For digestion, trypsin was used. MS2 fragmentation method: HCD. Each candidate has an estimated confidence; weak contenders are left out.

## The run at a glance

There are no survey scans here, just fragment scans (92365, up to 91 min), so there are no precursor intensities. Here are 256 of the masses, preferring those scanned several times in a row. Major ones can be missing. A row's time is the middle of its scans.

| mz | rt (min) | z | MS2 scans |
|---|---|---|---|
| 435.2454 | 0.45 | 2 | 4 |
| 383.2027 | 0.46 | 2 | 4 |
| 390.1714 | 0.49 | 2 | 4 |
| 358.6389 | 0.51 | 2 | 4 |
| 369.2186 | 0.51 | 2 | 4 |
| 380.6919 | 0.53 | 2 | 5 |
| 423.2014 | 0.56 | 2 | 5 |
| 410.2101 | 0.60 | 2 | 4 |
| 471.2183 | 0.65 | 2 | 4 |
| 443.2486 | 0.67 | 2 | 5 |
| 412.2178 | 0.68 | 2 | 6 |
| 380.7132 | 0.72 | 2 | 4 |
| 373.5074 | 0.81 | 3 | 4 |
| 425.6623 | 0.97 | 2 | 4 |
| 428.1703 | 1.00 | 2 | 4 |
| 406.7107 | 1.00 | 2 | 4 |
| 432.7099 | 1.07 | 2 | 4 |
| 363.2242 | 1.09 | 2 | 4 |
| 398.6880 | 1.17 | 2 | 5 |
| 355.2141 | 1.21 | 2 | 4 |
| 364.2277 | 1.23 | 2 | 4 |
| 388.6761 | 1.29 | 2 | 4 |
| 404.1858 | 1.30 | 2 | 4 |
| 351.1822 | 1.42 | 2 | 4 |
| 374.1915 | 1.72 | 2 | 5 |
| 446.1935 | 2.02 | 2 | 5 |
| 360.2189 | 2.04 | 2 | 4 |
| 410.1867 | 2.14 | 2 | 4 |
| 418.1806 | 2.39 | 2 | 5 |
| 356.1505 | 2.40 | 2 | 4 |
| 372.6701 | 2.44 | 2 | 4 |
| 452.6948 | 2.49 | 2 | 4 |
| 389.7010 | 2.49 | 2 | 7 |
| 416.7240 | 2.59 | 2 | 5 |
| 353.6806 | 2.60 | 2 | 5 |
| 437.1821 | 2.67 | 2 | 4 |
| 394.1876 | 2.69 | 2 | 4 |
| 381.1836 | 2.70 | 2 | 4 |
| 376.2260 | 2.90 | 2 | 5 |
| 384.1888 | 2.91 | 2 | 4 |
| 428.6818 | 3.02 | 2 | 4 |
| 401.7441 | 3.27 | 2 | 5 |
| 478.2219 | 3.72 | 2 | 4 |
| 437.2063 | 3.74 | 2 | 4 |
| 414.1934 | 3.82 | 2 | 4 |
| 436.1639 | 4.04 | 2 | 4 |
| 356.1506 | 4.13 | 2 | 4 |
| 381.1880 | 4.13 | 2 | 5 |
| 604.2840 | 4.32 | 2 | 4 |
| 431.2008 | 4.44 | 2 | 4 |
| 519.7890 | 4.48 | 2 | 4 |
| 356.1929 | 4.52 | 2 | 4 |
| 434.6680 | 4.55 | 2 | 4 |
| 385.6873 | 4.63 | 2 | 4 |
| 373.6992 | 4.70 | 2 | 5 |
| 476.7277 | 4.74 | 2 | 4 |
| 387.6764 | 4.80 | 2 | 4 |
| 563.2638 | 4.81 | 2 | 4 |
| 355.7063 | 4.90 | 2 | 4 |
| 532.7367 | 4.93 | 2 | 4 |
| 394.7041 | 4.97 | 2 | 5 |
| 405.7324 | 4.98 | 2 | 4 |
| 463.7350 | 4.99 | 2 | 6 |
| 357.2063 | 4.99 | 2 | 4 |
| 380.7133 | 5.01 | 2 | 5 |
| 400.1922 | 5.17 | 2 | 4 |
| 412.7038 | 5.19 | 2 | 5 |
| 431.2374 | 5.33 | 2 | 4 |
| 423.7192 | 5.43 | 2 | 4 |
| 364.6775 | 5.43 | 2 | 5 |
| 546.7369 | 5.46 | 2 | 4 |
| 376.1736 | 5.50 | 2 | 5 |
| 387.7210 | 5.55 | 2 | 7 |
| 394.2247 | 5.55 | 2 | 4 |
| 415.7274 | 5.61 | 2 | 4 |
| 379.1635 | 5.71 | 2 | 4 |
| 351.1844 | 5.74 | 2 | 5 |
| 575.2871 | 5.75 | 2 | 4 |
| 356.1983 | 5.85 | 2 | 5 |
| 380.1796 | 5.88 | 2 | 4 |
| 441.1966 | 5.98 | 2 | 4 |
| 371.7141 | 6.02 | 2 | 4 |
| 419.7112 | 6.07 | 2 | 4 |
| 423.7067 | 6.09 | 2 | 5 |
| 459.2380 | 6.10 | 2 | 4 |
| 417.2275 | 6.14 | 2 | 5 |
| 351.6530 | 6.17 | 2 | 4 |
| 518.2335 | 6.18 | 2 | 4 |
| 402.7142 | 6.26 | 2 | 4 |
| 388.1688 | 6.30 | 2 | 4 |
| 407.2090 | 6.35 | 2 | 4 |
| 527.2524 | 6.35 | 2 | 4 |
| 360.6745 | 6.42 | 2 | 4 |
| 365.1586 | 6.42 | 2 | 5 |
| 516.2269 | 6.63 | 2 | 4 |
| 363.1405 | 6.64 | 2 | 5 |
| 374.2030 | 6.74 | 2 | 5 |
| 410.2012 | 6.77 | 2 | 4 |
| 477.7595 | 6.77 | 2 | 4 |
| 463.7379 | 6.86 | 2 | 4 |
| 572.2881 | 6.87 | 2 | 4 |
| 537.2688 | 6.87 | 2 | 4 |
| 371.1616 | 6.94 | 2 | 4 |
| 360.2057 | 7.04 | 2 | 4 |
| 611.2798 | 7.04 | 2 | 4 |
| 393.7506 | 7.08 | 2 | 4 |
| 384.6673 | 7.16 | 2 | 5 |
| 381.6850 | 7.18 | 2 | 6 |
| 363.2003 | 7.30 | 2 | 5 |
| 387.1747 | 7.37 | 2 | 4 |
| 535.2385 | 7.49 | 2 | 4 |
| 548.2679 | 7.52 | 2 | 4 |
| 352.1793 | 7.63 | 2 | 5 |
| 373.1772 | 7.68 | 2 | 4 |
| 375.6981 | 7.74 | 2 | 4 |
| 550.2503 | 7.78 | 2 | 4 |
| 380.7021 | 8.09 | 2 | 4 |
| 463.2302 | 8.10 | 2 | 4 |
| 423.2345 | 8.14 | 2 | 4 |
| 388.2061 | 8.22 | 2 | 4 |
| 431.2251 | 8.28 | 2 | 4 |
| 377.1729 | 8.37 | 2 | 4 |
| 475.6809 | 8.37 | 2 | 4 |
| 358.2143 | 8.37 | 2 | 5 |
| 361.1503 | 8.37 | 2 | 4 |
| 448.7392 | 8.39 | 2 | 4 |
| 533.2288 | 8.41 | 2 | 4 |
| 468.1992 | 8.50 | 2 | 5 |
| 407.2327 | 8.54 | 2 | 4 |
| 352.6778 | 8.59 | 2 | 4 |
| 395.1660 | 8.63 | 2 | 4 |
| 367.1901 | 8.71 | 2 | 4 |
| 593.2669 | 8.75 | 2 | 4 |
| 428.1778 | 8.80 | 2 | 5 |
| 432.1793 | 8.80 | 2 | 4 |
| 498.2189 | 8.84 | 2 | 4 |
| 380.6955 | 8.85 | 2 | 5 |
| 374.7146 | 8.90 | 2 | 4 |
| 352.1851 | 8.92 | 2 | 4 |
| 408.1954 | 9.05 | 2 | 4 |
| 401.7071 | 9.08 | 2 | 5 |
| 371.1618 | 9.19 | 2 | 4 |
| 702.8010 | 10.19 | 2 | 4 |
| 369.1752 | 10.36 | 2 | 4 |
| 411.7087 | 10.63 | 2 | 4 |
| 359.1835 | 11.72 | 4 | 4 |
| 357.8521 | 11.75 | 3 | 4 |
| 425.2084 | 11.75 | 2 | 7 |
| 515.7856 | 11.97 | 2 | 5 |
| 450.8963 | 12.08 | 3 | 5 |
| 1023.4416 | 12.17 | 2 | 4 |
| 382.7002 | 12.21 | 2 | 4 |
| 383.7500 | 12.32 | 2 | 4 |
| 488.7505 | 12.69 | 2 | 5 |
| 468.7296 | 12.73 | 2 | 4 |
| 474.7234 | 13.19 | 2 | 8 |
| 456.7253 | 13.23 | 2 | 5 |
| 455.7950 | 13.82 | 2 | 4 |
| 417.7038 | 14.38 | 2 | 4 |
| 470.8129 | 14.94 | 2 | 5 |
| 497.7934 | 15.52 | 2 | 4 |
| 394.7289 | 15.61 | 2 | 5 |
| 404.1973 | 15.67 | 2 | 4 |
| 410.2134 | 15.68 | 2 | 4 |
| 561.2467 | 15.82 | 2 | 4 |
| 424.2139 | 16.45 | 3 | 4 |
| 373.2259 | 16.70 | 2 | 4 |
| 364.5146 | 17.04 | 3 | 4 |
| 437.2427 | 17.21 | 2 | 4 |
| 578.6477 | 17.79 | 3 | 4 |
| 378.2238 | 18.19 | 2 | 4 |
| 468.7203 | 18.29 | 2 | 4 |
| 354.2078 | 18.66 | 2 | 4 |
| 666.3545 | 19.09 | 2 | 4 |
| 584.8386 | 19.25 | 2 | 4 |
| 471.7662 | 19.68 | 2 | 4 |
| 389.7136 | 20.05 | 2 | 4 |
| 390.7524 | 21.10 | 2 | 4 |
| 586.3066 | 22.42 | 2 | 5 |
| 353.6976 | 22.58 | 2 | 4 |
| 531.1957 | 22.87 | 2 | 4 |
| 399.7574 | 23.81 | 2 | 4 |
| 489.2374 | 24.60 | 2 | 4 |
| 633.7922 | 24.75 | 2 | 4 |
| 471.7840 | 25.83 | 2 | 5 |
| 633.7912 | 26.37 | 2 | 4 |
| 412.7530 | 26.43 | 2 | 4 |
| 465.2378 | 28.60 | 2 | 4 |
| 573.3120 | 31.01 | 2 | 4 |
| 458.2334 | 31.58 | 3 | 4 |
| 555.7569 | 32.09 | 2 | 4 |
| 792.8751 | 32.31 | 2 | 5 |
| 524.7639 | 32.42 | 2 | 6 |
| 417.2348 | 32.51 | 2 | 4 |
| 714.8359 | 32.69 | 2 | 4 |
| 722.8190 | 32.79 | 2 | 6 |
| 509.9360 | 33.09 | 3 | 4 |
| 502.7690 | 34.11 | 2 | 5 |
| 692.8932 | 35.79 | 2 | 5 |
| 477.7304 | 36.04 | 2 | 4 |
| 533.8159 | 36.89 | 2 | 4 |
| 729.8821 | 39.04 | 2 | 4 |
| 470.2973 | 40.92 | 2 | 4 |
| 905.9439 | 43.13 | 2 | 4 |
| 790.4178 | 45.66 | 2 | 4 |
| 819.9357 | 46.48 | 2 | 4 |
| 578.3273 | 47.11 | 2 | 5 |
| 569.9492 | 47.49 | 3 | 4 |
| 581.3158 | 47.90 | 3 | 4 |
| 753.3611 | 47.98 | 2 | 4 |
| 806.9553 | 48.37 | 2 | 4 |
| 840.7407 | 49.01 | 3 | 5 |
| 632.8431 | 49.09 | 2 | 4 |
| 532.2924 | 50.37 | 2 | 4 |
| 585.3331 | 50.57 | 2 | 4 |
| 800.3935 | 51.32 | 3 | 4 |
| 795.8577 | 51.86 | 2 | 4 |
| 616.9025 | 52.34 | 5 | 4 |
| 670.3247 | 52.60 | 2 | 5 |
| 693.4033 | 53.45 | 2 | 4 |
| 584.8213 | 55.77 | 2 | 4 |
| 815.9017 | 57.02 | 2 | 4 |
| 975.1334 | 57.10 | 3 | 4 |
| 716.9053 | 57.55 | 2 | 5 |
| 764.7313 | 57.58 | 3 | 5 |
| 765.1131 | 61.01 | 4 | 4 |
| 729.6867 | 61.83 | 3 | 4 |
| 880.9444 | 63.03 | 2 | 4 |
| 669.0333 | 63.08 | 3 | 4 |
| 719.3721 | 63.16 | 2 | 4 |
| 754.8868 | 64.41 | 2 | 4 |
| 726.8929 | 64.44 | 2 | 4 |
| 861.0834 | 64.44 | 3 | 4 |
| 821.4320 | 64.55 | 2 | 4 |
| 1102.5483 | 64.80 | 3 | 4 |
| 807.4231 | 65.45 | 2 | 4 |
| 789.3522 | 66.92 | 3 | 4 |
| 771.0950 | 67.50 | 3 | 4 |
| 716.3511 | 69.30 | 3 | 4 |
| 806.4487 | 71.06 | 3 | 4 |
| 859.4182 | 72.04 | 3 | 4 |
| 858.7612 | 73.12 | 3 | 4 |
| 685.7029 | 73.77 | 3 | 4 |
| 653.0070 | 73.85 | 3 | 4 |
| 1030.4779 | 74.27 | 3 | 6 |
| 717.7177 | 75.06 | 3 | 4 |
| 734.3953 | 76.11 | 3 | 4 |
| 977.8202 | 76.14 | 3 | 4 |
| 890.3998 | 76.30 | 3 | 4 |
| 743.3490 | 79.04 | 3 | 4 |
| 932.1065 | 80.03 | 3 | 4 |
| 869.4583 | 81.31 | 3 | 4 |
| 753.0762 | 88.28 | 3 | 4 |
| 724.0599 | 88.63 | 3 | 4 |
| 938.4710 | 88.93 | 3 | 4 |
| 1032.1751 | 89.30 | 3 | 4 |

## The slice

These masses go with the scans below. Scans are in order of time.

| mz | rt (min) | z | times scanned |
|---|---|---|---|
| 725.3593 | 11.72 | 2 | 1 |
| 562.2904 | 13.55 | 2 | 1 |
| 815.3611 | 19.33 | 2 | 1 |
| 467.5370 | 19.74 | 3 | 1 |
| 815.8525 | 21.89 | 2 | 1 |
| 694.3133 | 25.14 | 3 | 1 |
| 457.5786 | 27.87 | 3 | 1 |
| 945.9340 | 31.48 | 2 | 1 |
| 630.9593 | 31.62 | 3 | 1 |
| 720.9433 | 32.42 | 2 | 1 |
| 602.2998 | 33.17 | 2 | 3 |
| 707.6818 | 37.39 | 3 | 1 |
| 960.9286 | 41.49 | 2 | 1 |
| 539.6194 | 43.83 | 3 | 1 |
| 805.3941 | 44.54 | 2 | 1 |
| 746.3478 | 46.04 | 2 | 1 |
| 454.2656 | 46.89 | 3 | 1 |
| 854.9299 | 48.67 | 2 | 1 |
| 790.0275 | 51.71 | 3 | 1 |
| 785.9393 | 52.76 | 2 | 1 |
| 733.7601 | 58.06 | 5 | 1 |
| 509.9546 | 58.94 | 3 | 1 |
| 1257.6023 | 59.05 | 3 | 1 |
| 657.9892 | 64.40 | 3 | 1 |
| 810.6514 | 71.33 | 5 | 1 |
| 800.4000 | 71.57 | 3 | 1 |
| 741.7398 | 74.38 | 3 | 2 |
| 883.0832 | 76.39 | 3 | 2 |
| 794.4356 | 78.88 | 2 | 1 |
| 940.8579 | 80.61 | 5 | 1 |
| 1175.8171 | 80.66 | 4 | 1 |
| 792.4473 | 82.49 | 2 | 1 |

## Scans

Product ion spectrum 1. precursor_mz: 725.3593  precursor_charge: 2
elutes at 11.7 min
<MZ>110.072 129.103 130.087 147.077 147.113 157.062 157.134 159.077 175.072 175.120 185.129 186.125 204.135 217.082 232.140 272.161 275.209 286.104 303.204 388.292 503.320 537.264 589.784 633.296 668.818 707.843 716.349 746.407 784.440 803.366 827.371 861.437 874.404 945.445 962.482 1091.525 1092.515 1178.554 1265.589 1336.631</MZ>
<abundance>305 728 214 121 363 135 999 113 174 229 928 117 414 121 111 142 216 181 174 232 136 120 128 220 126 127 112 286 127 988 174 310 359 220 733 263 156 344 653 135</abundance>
Match: LASSETDNEDLKK, high, 99%
Annotated peaks:
a2	157.134
b2	185.129
y8	962.482
y1-H2O	129.103
y11	1265.589
y1	147.113
y10	1178.554
y7	861.437
y6	746.407
y9	1091.525
y3	388.292
y11^2	633.296
y2	275.209
y1-NH3	130.087
int SS	175.072
b3	272.161
y4	503.320
int SS-H2O	157.062
y12	1336.631
y10^2	589.784
y12^2	668.818
int SE	217.082
int SS-CO	147.077
y9-H2O^2	537.264
int AS	159.077
parent-H2O^2	716.349

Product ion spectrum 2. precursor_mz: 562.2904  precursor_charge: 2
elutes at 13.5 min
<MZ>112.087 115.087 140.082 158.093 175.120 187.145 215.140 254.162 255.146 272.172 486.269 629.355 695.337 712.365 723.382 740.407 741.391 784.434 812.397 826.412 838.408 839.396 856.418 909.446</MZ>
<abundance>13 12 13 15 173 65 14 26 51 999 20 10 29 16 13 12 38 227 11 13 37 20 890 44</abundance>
Match: TIADEYQKR, fairly high, 90%
Annotated peaks:
y1	175.120
a2	187.145
y7	909.446
y6	838.408
y1-NH3	158.093
b2	215.140
R-NH3 immonium	112.087
y5	723.382

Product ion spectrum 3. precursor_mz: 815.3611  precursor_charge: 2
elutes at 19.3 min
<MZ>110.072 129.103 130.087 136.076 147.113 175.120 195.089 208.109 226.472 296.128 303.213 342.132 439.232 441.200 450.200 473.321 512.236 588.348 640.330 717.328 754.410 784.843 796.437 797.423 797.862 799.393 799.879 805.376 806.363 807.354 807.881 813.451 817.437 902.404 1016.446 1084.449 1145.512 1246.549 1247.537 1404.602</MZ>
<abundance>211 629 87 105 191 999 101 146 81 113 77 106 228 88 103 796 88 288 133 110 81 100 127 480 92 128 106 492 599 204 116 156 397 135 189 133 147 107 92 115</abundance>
Match: QPSATENGQYDYTR, high, 99%
Annotated peaks:
y1	175.120
parent-H2O^2	806.363
y3	439.232
y8	1016.446
b2-H2O	208.109
y7	902.404
y12	1404.602
b3-NH3	296.128
y5	717.328
y10	1246.549
Y immonium	136.076

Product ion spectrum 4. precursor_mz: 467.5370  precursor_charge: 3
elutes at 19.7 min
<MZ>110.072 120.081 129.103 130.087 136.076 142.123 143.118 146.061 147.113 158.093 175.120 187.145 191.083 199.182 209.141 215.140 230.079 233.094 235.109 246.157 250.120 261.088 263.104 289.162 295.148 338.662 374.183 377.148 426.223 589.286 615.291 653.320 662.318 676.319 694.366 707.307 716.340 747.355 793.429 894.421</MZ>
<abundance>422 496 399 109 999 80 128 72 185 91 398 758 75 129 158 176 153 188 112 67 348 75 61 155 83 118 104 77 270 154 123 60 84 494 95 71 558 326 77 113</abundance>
Match: NYNDFASYHNR, high, 99%
Annotated peaks:
Y immonium	136.076
F immonium	120.081
y5	676.319
H immonium	110.072
y1	175.120
a2	250.120
y6	747.355
y3	426.223
y2	289.162
y4	589.286
int ND	230.079
y5^2	338.662
y7	894.421
int DF-CO	235.109
y6^2	374.183
y1-NH3	158.093
y4^2	295.148
int NDF	377.148
b2-NH3	261.088
int DF	263.104

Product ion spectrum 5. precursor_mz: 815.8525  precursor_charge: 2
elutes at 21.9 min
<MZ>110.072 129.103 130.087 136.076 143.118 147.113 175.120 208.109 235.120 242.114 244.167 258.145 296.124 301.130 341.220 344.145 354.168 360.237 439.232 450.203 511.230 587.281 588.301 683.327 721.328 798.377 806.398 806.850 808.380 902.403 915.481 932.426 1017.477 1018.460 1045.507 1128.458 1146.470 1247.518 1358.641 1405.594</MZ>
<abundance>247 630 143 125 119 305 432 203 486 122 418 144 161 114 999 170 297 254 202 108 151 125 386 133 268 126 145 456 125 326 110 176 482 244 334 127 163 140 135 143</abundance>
Against scan 3, this peptide measures about 0.98 Da heavier. Recurring here: scan 3's y1, y3 and y7. Shifted by that mass: scan 3's y10 to 1247.518, y12 to 1405.594.
Match: QPSATEN[Deamidated]GQYDYTR, fairly high, 90%
Annotated peaks:
parent-H2O^2	806.850
y1	175.120
y7	902.403
b2-H2O	208.109
y3	439.232
y9	1146.470
b3-NH3	296.124
y12	1405.594
y10	1247.518
y9-H2O	1128.458
Y immonium	136.076

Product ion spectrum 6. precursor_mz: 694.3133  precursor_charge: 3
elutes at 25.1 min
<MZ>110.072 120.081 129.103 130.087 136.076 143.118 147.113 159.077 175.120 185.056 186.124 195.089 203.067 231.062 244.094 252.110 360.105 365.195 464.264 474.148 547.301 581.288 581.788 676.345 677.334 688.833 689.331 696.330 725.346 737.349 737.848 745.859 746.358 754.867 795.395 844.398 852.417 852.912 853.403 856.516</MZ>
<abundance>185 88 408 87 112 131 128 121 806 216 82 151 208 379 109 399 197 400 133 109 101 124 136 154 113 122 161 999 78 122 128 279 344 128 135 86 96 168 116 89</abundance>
Match: DDENVNSQPFM[Oxidation]RWRDR, fairly high, 90%
Annotated peaks:
y1	175.120
b2	231.062
y11-NH3^2	746.358
y11-H2O^2	745.859
a2	203.067
b3	360.105
y13-NH3^2	852.912
y10-NH3^2	689.331
y8-NH3^2	581.788
y12-H2O^2	795.395
y11^2	754.867
y8-H2O^2	581.288
y10-H2O^2	688.833
int EN	244.094
b4	474.148
y13-H2O^2	852.417
F immonium	120.081

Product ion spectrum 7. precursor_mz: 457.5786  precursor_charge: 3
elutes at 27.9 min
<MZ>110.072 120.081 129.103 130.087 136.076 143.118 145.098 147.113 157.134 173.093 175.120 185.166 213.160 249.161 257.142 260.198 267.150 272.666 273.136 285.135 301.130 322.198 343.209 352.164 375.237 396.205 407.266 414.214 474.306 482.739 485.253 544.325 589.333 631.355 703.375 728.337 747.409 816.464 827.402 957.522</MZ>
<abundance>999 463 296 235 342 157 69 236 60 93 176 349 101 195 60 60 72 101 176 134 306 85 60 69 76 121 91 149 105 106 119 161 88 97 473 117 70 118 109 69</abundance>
Match: HYIAQDVHFLK, high, 99%
Annotated peaks:
H immonium	110.072
F immonium	120.081
Y immonium	136.076
b2	301.130
y1-H2O	129.103
y1	147.113
y1-NH3	130.087
a2	273.136
y4	544.325
b3	414.214
int HF	285.135
b3-H2O	396.205
b4	485.253
b6	728.337
b7	827.402
b8^2	482.739
y4^2	272.666
y3	407.266
y5^2	322.198
int DVH	352.164
y8	957.522
y2	260.198
int HF-CO	257.142

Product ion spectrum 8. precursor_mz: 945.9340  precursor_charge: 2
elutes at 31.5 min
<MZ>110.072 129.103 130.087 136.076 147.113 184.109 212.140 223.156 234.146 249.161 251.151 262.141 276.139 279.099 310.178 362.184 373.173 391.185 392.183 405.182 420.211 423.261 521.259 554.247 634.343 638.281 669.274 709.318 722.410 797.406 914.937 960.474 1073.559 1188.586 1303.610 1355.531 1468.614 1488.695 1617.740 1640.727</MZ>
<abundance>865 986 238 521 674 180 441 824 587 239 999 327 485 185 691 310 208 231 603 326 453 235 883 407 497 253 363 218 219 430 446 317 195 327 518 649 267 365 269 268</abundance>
Match: HLEEEATEDDGEIIYK, high, 99%
Annotated peaks:
b2	251.151
y1-H2O	129.103
H immonium	110.072
a2	223.156
y2	310.178
y1	147.113
b12	1355.531
Y immonium	136.076
b3-H2O	362.184
y14	1640.727
b13	1468.614
b5	638.281
y1-NH3	130.087
y3	423.261
y6	722.410
b6	709.318

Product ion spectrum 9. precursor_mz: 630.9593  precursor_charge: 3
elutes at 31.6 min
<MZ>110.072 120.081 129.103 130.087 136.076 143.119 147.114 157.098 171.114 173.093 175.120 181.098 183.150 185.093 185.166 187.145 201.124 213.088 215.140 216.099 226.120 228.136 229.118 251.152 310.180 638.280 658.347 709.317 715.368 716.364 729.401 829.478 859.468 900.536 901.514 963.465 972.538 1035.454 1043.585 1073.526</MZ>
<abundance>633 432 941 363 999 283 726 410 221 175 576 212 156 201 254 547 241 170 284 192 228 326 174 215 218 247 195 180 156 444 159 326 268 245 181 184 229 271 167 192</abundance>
The same neutral mass as scan 8, in a different charge state and at about the same time. Shared peaks include that scan's b2, b5, b6, y1 and y2.
Match: HLEEEATEDDGEIIYK, fairly high, 90%
Annotated peaks:
Y immonium	136.076
y1-H2O	129.103
y1	147.114
H immonium	110.072
y1-NH3	130.087
b5	638.280
y2	310.180
b2	251.152
b6	709.317

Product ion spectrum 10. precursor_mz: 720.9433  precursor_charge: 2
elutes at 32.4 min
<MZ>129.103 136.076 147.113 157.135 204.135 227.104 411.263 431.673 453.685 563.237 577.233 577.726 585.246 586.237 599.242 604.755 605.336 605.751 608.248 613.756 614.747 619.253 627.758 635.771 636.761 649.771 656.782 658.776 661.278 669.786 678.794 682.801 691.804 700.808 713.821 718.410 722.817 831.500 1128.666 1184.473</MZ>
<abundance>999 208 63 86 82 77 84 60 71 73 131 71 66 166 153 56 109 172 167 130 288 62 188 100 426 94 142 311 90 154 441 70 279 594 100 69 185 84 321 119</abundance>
Match: AIKPTVLIGTSGVGK, fairly high, 90%
Annotated peaks:
y1-H2O	129.103
y12	1128.666
y7	605.336
a2	157.135
y9	831.500
y2	204.135
y8	718.410
y1	147.113

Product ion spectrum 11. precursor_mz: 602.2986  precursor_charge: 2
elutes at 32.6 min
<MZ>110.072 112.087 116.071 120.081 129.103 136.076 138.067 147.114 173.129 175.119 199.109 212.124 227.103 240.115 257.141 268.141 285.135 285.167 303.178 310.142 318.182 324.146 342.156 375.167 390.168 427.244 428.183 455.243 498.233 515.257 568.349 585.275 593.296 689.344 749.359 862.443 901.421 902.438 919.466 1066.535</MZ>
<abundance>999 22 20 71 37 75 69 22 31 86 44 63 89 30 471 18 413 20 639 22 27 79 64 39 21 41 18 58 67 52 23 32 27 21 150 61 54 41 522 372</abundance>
Match: HFGLFSPDQR, high, 99%
Annotated peaks:
H immonium	110.072
y2	303.178
y8	919.466
a2	257.141
b2	285.135
y9	1066.535
y6	749.359
y1	175.119
b3-H2O	324.146
F immonium	120.081
y4-NH3	498.233
b3	342.156
y7	862.443
b4	455.243
b8	901.421
y4	515.257
a4	427.244
y8-NH3	902.438
parent-H2O^2	593.296
int FGL	318.182
R-NH3 immonium	112.087
b6	689.344
y2-H2O	285.167

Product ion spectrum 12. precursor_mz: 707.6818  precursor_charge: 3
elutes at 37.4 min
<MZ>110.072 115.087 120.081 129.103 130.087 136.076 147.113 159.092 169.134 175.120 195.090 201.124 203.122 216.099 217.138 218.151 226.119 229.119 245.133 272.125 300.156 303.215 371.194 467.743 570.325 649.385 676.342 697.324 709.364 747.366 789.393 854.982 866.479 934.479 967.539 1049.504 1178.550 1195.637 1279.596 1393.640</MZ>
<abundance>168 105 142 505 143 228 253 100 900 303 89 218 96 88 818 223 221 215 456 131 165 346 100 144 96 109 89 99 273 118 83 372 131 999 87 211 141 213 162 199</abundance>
Match: LMVEAALNTEDPQYQDKR, high, 99%
Annotated peaks:
y7	934.479
a2	217.138
b2	245.133
y2	303.215
y1	175.120
y5	709.364
Y immonium	136.076
int PQ	226.119
int VE-CO	201.124
int VE	229.119
y8	1049.504
y11	1393.640
int VEA	300.156
y10	1279.596
y7^2	467.743
y9	1178.550
int EAA	272.125
int VEAA	371.194
y11^2	697.324
int NT	216.099

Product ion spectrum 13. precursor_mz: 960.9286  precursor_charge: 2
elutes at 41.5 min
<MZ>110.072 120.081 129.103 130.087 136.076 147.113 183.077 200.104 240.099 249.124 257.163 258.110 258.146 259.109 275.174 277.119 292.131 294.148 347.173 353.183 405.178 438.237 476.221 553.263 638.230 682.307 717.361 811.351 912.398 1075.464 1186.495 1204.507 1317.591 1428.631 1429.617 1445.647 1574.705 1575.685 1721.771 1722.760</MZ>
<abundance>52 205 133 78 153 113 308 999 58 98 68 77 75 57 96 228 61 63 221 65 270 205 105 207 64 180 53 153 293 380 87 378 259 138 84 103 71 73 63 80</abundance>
Match: AQFEQLEYTEEDYQK, high, 99%
Annotated peaks:
b2	200.104
y8	1075.464
y9	1204.507
b2-NH3	183.077
y7	912.398
int QFE	405.178
y10	1317.591
int FE	277.119
b3	347.173
y4	553.263
F immonium	120.081
y3	438.237
y5	682.307
Y immonium	136.076
y6	811.351
y11-NH3	1428.631
y1-H2O	129.103
y1	147.113
b4	476.221
y11	1445.647
int FE-CO	249.124
y2	275.174
y9-H2O	1186.495
y1-NH3	130.087
int EQ	258.110
y2-NH3	258.146
y12	1574.705
y2-H2O	257.163
y13	1721.771
int YQ	292.131
int EQ-H2O	240.099
int FE-H2O	259.109
b6	717.361

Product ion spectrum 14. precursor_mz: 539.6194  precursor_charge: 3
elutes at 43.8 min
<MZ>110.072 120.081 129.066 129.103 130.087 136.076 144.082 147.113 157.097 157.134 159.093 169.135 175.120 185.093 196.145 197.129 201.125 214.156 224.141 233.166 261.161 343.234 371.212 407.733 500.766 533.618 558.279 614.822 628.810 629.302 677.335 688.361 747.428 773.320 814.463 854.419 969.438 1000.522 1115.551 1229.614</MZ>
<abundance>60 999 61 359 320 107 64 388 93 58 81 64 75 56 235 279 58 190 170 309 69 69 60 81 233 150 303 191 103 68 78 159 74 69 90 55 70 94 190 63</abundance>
Match: QLFIDGEWREPVK, high, 99%
Annotated peaks:
F immonium	120.081
y1	147.113
y1-H2O	129.103
y1-NH3	130.087
int LF-CO	233.166
y9^2	558.279
int PV	197.129
y8^2	500.766
y10^2	614.822
a2	214.156
y9	1115.551
b2-H2O	224.141
y11^2	688.361
parent-H2O^3	533.618
b10-H2O^2	628.810
y8	1000.522
y6	814.463
y6^2	407.733
W immonium	159.093
b11-H2O^2	677.335
int LF	261.161
y3	343.234
b10-NH3^2	629.302
int PV-CO	169.135
b3-H2O	371.212

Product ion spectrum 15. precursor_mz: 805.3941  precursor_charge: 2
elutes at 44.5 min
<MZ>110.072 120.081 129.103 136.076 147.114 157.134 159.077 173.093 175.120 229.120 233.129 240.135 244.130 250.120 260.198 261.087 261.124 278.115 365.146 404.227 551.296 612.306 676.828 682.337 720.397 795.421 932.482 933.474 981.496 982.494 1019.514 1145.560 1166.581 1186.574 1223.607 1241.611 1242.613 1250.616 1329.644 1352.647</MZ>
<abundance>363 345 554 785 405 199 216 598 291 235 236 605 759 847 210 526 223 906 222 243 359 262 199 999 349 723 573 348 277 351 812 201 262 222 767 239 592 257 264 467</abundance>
Match: GTVEGFSHIMFATGR, high, 99%
Annotated peaks:
y6	682.337
y9	1019.514
y11	1223.607
y7	795.421
b3-H2O	240.135
int AT	173.093
y8	932.482
y12	1352.647
H immonium	110.072
y5	551.296
F immonium	120.081
y1	175.120
y10	1166.581
y11^2	612.306
y4	404.227
int VE	229.120
b2	159.077
y12^2	676.828

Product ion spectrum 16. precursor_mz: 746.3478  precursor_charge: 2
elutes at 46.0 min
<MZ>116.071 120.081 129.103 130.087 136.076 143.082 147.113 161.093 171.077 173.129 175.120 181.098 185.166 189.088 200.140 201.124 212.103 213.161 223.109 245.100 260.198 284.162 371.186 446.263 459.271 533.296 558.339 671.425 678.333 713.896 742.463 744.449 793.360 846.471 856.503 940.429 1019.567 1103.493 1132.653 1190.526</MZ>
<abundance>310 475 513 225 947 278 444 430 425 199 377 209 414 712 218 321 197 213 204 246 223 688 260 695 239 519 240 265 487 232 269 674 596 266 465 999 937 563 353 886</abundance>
Match: STLSYFDSSDELK, high, 99%
Annotated peaks:
y8	940.429
Y immonium	136.076
y10	1190.526
b2	189.088
b3-H2O	284.162
y7	793.360
y9	1103.493
y1-H2O	129.103
y6	678.333
F immonium	120.081
y1	147.113
a2	161.093
b2-H2O	171.077
int LS	201.124
y1-NH3	130.087
y2	260.198
int LS-CO	173.129

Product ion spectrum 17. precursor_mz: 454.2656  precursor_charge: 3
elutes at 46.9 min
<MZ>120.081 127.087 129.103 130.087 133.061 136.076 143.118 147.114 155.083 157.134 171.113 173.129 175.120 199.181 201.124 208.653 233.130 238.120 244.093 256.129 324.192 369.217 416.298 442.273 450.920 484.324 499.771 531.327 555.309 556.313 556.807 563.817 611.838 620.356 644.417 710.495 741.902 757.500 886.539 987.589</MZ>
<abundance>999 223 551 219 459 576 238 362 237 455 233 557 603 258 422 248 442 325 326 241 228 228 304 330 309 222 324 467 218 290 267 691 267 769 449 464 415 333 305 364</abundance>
Match: LPYTEILDLKR, high, 99%
Annotated peaks:
y1	175.120
Y immonium	136.076
y4	531.327
y5	644.417
y8	987.589
y6	757.500
y7	886.539
y3	416.298
y3^2	208.653

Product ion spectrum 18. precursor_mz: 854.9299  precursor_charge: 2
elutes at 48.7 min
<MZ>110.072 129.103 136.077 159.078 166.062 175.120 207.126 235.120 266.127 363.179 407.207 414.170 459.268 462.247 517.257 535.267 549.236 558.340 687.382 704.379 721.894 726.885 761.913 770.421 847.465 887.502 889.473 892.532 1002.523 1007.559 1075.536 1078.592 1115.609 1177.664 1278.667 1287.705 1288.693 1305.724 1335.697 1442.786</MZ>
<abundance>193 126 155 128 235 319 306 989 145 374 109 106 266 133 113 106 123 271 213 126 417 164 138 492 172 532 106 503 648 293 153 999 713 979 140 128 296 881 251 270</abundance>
Match: TGTNGYLDSLEVGQVR, high, 99%
Annotated peaks:
y10	1115.609
y9	1002.523
y8	887.502
y1	175.120
y5	558.340
y4	459.268
y12	1335.697
y6	687.382
Y immonium	136.077
y11	1278.667
b2	159.078
b5-NH3	414.170

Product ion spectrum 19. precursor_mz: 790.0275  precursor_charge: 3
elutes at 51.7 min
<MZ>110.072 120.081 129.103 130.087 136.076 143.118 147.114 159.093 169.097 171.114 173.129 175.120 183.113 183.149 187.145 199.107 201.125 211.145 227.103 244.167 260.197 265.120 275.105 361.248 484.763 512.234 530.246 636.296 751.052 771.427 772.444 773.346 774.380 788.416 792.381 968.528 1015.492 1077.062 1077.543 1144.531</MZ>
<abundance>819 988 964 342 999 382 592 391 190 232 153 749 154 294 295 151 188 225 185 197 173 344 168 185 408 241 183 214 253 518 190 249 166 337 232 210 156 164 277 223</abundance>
Match: EYGLEDSVMTVEEIRSGTESH, low, 60% / TEVEAMIREAMEGEQGREM[Oxidation]R, very low, 15% / none of these, very low, 25%
More than one peptide fits the precursor and some of the fragments.
Annotated peaks (first sequence):
Y immonium	136.076
H immonium	110.072
a2	265.120
y7	773.346
y10	1144.531
b2-H2O	275.105
y9	1015.492

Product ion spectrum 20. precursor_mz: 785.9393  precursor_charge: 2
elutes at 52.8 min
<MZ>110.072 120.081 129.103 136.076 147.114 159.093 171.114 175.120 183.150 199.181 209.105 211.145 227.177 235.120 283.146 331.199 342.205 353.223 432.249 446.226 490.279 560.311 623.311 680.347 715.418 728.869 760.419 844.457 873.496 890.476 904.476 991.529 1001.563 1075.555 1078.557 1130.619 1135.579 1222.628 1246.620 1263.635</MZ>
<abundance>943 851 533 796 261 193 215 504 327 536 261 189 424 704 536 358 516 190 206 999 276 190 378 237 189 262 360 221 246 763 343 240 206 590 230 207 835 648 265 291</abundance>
Match: LLDVEQLTVQTPSK, high, 99%
Annotated peaks:
a2	199.181
y1-H2O	129.103
b3	342.205
b2	227.177
y7	760.419
y3	331.199
y1	147.114
y8	873.496
y10	1130.619
y4	432.249
y9	1001.563
y5	560.311

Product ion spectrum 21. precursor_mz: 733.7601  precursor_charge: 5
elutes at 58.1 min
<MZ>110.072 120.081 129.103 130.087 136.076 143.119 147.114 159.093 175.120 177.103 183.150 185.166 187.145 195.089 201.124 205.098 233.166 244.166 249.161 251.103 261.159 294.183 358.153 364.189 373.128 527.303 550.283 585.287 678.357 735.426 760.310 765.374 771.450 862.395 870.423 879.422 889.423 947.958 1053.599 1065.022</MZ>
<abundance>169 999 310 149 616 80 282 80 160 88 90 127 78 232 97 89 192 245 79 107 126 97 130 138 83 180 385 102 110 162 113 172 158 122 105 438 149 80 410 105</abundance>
Match: AGEDIVIGFVDSGIYPHHPSFSSHNTEPYGPLPK, low, 60% / none of these, low, 40%
Annotated peaks:
F immonium	120.081
Y immonium	136.076
y16^2	879.422
y1-H2O	129.103
y1	147.114
y2	244.166
H immonium	110.072
y7	771.450
y1-NH3	130.087
y19^2	1065.022
y16-H2O^2	870.423
b6	585.287
int GF	205.098
int GF-CO	177.103
y17^2	947.958

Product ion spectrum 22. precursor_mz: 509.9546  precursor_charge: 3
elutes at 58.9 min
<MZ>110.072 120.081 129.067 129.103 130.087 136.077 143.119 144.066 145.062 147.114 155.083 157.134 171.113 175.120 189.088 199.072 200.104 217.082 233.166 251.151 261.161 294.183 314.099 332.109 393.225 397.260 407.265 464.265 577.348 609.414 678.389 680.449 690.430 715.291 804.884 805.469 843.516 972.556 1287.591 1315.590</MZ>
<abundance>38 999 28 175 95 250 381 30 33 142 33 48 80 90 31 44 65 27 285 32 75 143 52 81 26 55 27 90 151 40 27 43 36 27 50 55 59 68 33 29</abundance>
Match: SGVGAAIEYAVLHLK, high, 99%
Annotated peaks:
Y immonium	136.077
y1-H2O	129.103
y1	147.114
y1-NH3	130.087
y8	972.556
int GAA	200.104
y7	843.516
y3	397.260
y6	680.449
y5	609.414
H immonium	110.072
b2	145.062

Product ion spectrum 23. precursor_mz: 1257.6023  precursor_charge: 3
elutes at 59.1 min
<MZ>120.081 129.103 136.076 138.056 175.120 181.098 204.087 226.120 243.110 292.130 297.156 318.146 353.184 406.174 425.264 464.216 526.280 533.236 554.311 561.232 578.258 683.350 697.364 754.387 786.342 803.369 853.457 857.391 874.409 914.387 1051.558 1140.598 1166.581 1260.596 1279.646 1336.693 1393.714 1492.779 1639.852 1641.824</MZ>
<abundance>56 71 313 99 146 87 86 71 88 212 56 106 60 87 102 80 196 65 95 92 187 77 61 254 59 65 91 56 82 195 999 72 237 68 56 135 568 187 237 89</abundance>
Match: ATYQNPQATQGESDPNNTTIFVGGLDPTVAEEHLR, high, 99%
Annotated peaks:
y9	1051.558
y13	1393.714
Y immonium	136.076
y6	754.387
y10	1166.581
y15	1639.852
int YQ	292.130
y9^2	526.280
b5	578.258
y14	1492.779
y1	175.120
y12	1336.693
b3-H2O	318.146
y3	425.264
y4	554.311
b5-NH3	561.232
y7	853.457
int QN	243.110
int YQN	406.174
b8	874.409
b4	464.216
y5	683.350
y21^2	1140.598
int PQ	226.120
b7	803.369
y13^2	697.364
b7-NH3	786.342
int PQA	297.156
F immonium	120.081
b8-NH3	857.391

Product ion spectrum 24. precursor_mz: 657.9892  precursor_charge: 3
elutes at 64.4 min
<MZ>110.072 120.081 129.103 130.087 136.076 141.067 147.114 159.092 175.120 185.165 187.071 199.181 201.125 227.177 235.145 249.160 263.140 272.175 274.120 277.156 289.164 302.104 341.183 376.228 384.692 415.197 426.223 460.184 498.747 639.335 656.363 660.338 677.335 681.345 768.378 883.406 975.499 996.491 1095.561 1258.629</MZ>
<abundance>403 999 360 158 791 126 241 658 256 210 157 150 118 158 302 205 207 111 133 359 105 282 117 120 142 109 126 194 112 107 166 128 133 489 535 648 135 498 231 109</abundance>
Match: ADDWLLYVIDSPSAHGGR, high, 99%
Annotated peaks:
Y immonium	136.076
W immonium	159.092
y9	883.406
y8	768.378
y10	996.491
y7	681.345
H immonium	110.072
int LY	277.156
int YV-CO	235.145
b3	302.104
y1	175.120
y11	1095.561
int YV	263.140
int LY-CO	249.160
int LL	227.177
b2	187.071
int LL-CO	199.181
y8^2	384.692
y4	426.223
int LYV	376.228
y10^2	498.747
y12	1258.629
int DWL	415.197
y3	289.164

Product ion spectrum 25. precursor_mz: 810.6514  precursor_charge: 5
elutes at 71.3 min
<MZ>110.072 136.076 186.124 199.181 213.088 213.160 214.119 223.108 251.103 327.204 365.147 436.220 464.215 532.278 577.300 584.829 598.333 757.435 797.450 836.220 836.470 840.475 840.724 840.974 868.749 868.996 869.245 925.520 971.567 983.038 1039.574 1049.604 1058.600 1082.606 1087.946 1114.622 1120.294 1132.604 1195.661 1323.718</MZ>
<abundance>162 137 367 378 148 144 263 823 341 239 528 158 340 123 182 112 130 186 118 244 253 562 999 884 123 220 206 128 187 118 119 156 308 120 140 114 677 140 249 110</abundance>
Match: SYNVLIPDQGIALRGLFIIDKEGVIQHSTINNLAIGR at M+1, medium, 80% / SYNVLIPDQ[Deamidated]GIALRGLFIIDKEGVIQHSTINNLAIGR, very low, 5%
The extra dalton could be deamidation or an isotope peak.
Annotated peaks (first sequence):
a2	223.108
y31^3	1120.294
b3	365.147
int NV-CO	186.124
b2	251.103
b4	464.215
y10	1058.600
int NV	214.119
y11	1195.661
int NVL	327.204
y9	971.567
y7	757.435
b5	577.300
H immonium	110.072
a4	436.220
y29^3	1049.604
int PD	213.088
int VL	213.160
y30^3	1087.946
Y immonium	136.076
y11^2	598.333
y17^2	925.520
y19^2	1039.574
y18^2	983.038
y12	1323.718

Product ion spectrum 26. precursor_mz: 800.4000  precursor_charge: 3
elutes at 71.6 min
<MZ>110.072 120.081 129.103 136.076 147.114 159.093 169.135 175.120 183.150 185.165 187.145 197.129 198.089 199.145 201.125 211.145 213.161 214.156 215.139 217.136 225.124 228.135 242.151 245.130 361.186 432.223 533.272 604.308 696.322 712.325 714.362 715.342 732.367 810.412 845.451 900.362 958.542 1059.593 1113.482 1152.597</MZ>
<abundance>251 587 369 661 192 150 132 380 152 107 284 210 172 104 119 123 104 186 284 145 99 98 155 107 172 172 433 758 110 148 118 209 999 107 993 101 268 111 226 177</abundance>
Match: LTDGPYTSYDLNTLLQATAGER, fairly high, 90%
Annotated peaks:
y7	732.367
y8	845.451
y6	604.308
Y immonium	136.076
y5	533.272
y1	175.120
b2	215.139
a2	187.145
y9	958.542
b10	1113.482
b2-H2O	197.129
y7-NH3	715.342
int LQ-CO	214.156
y4	432.223
y3	361.186
int LQ	242.151
y7-H2O	714.362
y10	1059.593
int LN	228.135

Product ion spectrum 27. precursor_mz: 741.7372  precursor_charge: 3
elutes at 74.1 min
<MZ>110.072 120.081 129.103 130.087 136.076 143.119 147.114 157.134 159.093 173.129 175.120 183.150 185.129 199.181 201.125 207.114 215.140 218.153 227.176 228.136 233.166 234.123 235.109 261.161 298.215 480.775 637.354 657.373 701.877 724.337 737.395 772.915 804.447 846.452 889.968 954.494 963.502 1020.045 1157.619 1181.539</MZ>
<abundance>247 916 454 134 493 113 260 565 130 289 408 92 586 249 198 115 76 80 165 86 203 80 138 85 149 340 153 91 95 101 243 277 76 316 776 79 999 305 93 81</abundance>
Match: ALIFSFAAEVVDRFPNASIR, high, 99%
Annotated peaks:
y17^2	963.502
F immonium	120.081
y16^2	889.968
b2	185.129
a2	157.134
y1	175.120
y8^2	480.775
y15^2	846.452
y18^2	1020.045
int SI-CO	173.129
y14^2	772.915
int LI-CO	199.181
y13^2	737.395
int IF-CO	233.166
int SI	201.125
int LI	227.176
y11^2	637.354
b3	298.215
int FS	235.109
int FS-CO	207.114
y12^2	701.877
y10-NH3	1157.619
y6	657.373
int IF	261.161
y17-H2O^2	954.494
y7	804.447

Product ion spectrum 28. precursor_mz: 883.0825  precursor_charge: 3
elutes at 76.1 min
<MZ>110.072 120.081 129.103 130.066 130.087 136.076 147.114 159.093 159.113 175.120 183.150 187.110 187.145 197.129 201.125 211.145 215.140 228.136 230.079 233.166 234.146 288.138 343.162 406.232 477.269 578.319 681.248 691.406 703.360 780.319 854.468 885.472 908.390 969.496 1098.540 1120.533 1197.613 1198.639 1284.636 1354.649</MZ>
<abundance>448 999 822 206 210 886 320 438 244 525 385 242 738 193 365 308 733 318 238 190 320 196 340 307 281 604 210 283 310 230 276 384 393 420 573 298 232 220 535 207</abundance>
Match: WTYDDVQINDISVEDYITATASK, high, 99%
Annotated peaks:
Y immonium	136.076
y1-H2O	129.103
int IT-CO	187.145
int IT	215.140
y6	578.319
y10	1098.540
y12	1284.636
W immonium	159.093
y9	969.496
b7	908.390
int IS	201.125
int DVQ	343.162
y1	147.114
y2	234.146
int VQ	228.136
y4	406.232
y7	691.406
y5	477.269
y8	854.468
int SV-CO	159.113
int SV	187.110
int ND	230.079
y11	1197.613
b6	780.319
y1-NH3	130.087
b5	681.248
b2	288.138
int IT-H2O	197.129

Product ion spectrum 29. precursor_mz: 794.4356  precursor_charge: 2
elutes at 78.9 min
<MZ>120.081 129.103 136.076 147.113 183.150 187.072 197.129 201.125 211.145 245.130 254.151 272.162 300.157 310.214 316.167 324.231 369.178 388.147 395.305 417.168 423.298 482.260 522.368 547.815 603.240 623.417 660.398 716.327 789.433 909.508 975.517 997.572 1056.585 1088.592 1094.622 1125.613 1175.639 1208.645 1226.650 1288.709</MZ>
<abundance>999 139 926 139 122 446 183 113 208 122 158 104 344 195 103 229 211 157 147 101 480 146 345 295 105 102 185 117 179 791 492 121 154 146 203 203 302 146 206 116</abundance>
Match: EGILSIWETADIIK, high, 99%
Annotated peaks:
y8	975.517
b2	187.072
b3	300.157
y10	1175.639
y6	660.398
y7	789.433
y9	1088.592
b5-H2O	482.260
y1-H2O	129.103
y1	147.113
y11	1288.709
a3	272.162

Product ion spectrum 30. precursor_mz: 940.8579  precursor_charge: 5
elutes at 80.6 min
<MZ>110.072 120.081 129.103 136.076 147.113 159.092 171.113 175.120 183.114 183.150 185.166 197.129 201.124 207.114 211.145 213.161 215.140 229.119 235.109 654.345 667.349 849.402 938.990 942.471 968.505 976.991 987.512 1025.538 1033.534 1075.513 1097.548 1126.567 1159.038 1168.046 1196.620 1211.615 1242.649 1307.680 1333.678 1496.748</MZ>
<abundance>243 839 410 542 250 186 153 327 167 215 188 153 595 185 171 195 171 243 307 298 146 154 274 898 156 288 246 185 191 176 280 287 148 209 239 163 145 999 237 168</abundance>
Match: EVADYLGTRHHEFHFT[Dehydrated]VQEGIDALDEVIYHVETYDVTTIR, very low, 10% / EVADYLGT[Dehydrated]RHHEFHFTVQEGIDALDEVIYHVETYDVTTIR, very low, 10% / EVAD[Dehydrated]YLGTRHHEFHFTVQEGIDALDEVIYHVETYDVTTIR, very low, 10% / EVADYLGTRHHE[Dehydrated]FHFTVQEGIDALDEVIYHVETYDVTTIR, very low, 5% / none of these, medium, 65%
Same sequence; the site is what is uncertain.
Annotated peaks (first sequence):
F immonium	120.081
a2	201.124
Y immonium	136.076
y1	175.120
y16^2	976.991
y19^2	1126.567
y9	1097.548
H immonium	110.072
b2	229.119
y10	1196.620
y11	1333.678
int VI	213.161
y17^2	1033.534
int VI-CO	185.166
b18^2	1075.513
int TI	215.140
y12	1496.748
int T[Dehydrated]V	183.114
y21^2	1211.615
y8	968.505
b8	849.402
int VA	171.113
int TI-H2O	197.129
y11^2	667.349

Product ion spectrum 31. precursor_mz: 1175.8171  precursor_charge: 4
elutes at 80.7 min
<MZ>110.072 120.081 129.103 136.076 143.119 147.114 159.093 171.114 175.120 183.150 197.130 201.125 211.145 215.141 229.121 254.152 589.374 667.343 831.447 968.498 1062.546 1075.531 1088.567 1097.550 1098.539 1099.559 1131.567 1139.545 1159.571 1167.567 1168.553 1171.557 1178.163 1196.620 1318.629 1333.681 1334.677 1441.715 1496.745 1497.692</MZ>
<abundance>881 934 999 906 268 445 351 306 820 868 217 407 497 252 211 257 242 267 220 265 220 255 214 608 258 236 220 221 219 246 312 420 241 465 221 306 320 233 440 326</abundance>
Match: EVADYLGT[Dehydrated]RHHEFHFTVQEGIDALDEVIYHVETYDVTTIR, very low, 10% / EVADYLGTRHHEFHFT[Dehydrated]VQEGIDALDEVIYHVETYDVTTIR, very low, 10% / EVAD[Dehydrated]YLGTRHHEFHFTVQEGIDALDEVIYHVETYDVTTIR, very low, 5% / none of these, medium, 75%
Same sequence; the site is what is uncertain.
Annotated peaks (first sequence):
F immonium	120.081
Y immonium	136.076
H immonium	110.072
y1	175.120
y9	1097.550
y10	1196.620
y12	1496.745
a2	201.125
y11 iso1	1334.677
b20^2	1168.553
int VA	171.114
y11	1333.681
int VA-CO	143.119
y11^2	667.343
y8	968.498
int LGT[Dehydrated]	254.152
b18^2	1075.531
int TI	215.141
y5	589.374
int TI-H2O	197.130
b2	229.121

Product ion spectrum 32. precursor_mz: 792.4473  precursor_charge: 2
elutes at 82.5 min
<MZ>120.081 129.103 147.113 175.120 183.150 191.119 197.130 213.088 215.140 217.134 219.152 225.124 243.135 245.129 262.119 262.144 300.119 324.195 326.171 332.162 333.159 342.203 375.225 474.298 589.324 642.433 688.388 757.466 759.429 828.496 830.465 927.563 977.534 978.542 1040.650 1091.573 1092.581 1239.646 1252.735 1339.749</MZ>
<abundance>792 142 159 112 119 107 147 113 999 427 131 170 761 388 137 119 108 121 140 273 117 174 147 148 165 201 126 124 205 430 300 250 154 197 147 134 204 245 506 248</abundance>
Match: PFSPDLVADLIQLR, fairly high, 90%
Annotated peaks:
F immonium	120.081
y11	1252.735
y7	828.496
a2	217.134
b2	245.129
b3	332.162
y8	927.563
y12	1339.749
y5	642.433
int DLI	342.203
y9	1040.650
int PDL	326.171
y6	757.466
int PD	213.088
y1	175.120
int SPD	300.119

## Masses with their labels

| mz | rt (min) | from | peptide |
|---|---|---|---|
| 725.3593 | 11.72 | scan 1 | LASSETDNEDLKK |
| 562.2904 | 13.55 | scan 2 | TIADEYQKR |
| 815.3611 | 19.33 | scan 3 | QPSATENGQYDYTR |
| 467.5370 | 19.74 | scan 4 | NYNDFASYHNR |
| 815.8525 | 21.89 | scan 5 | QPSATEN[Deamidated]GQYDYTR |
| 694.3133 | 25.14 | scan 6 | DDENVNSQPFM[Oxidation]RWRDR |
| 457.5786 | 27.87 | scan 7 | HYIAQDVHFLK |
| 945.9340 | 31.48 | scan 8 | HLEEEATEDDGEIIYK |
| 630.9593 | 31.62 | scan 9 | HLEEEATEDDGEIIYK |
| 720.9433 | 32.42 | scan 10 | AIKPTVLIGTSGVGK |
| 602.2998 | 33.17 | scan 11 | HFGLFSPDQR |
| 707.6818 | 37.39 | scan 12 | LMVEAALNTEDPQYQDKR |
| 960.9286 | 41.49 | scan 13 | AQFEQLEYTEEDYQK |
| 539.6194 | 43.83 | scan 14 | QLFIDGEWREPVK |
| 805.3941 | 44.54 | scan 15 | GTVEGFSHIMFATGR |
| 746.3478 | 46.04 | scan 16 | STLSYFDSSDELK |
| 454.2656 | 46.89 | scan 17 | LPYTEILDLKR |
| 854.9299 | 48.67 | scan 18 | TGTNGYLDSLEVGQVR |
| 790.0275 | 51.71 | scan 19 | EYGLEDSVMTVEEIRSGTESH (uncertain) |
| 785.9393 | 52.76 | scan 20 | LLDVEQLTVQTPSK |
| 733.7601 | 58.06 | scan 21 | AGEDIVIGFVDSGIYPHHPSFSSHNTEPYGPLPK (uncertain) |
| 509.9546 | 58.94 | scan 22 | SGVGAAIEYAVLHLK |
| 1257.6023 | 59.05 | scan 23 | ATYQNPQATQGESDPNNTTIFVGGLDPTVAEEHLR |
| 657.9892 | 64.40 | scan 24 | ADDWLLYVIDSPSAHGGR |
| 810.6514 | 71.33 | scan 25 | SYNVLIPDQGIALRGLFIIDKEGVIQHSTINNLAIGR at M+1 (uncertain) |
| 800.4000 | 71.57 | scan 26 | LTDGPYTSYDLNTLLQATAGER |
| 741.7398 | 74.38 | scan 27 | ALIFSFAAEVVDRFPNASIR |
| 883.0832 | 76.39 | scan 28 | WTYDDVQINDISVEDYITATASK |
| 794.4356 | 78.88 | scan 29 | EGILSIWETADIIK |
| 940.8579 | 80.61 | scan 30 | EVADYLGTRHHEFHFT[Dehydrated]VQEGIDALDEVIYHVETYDVTTIR (only a guess) |
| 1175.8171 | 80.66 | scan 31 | EVADYLGT[Dehydrated]RHHEFHFTVQEGIDALDEVIYHVETYDVTTIR (only a guess) |
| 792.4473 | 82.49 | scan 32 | PFSPDLVADLIQLR |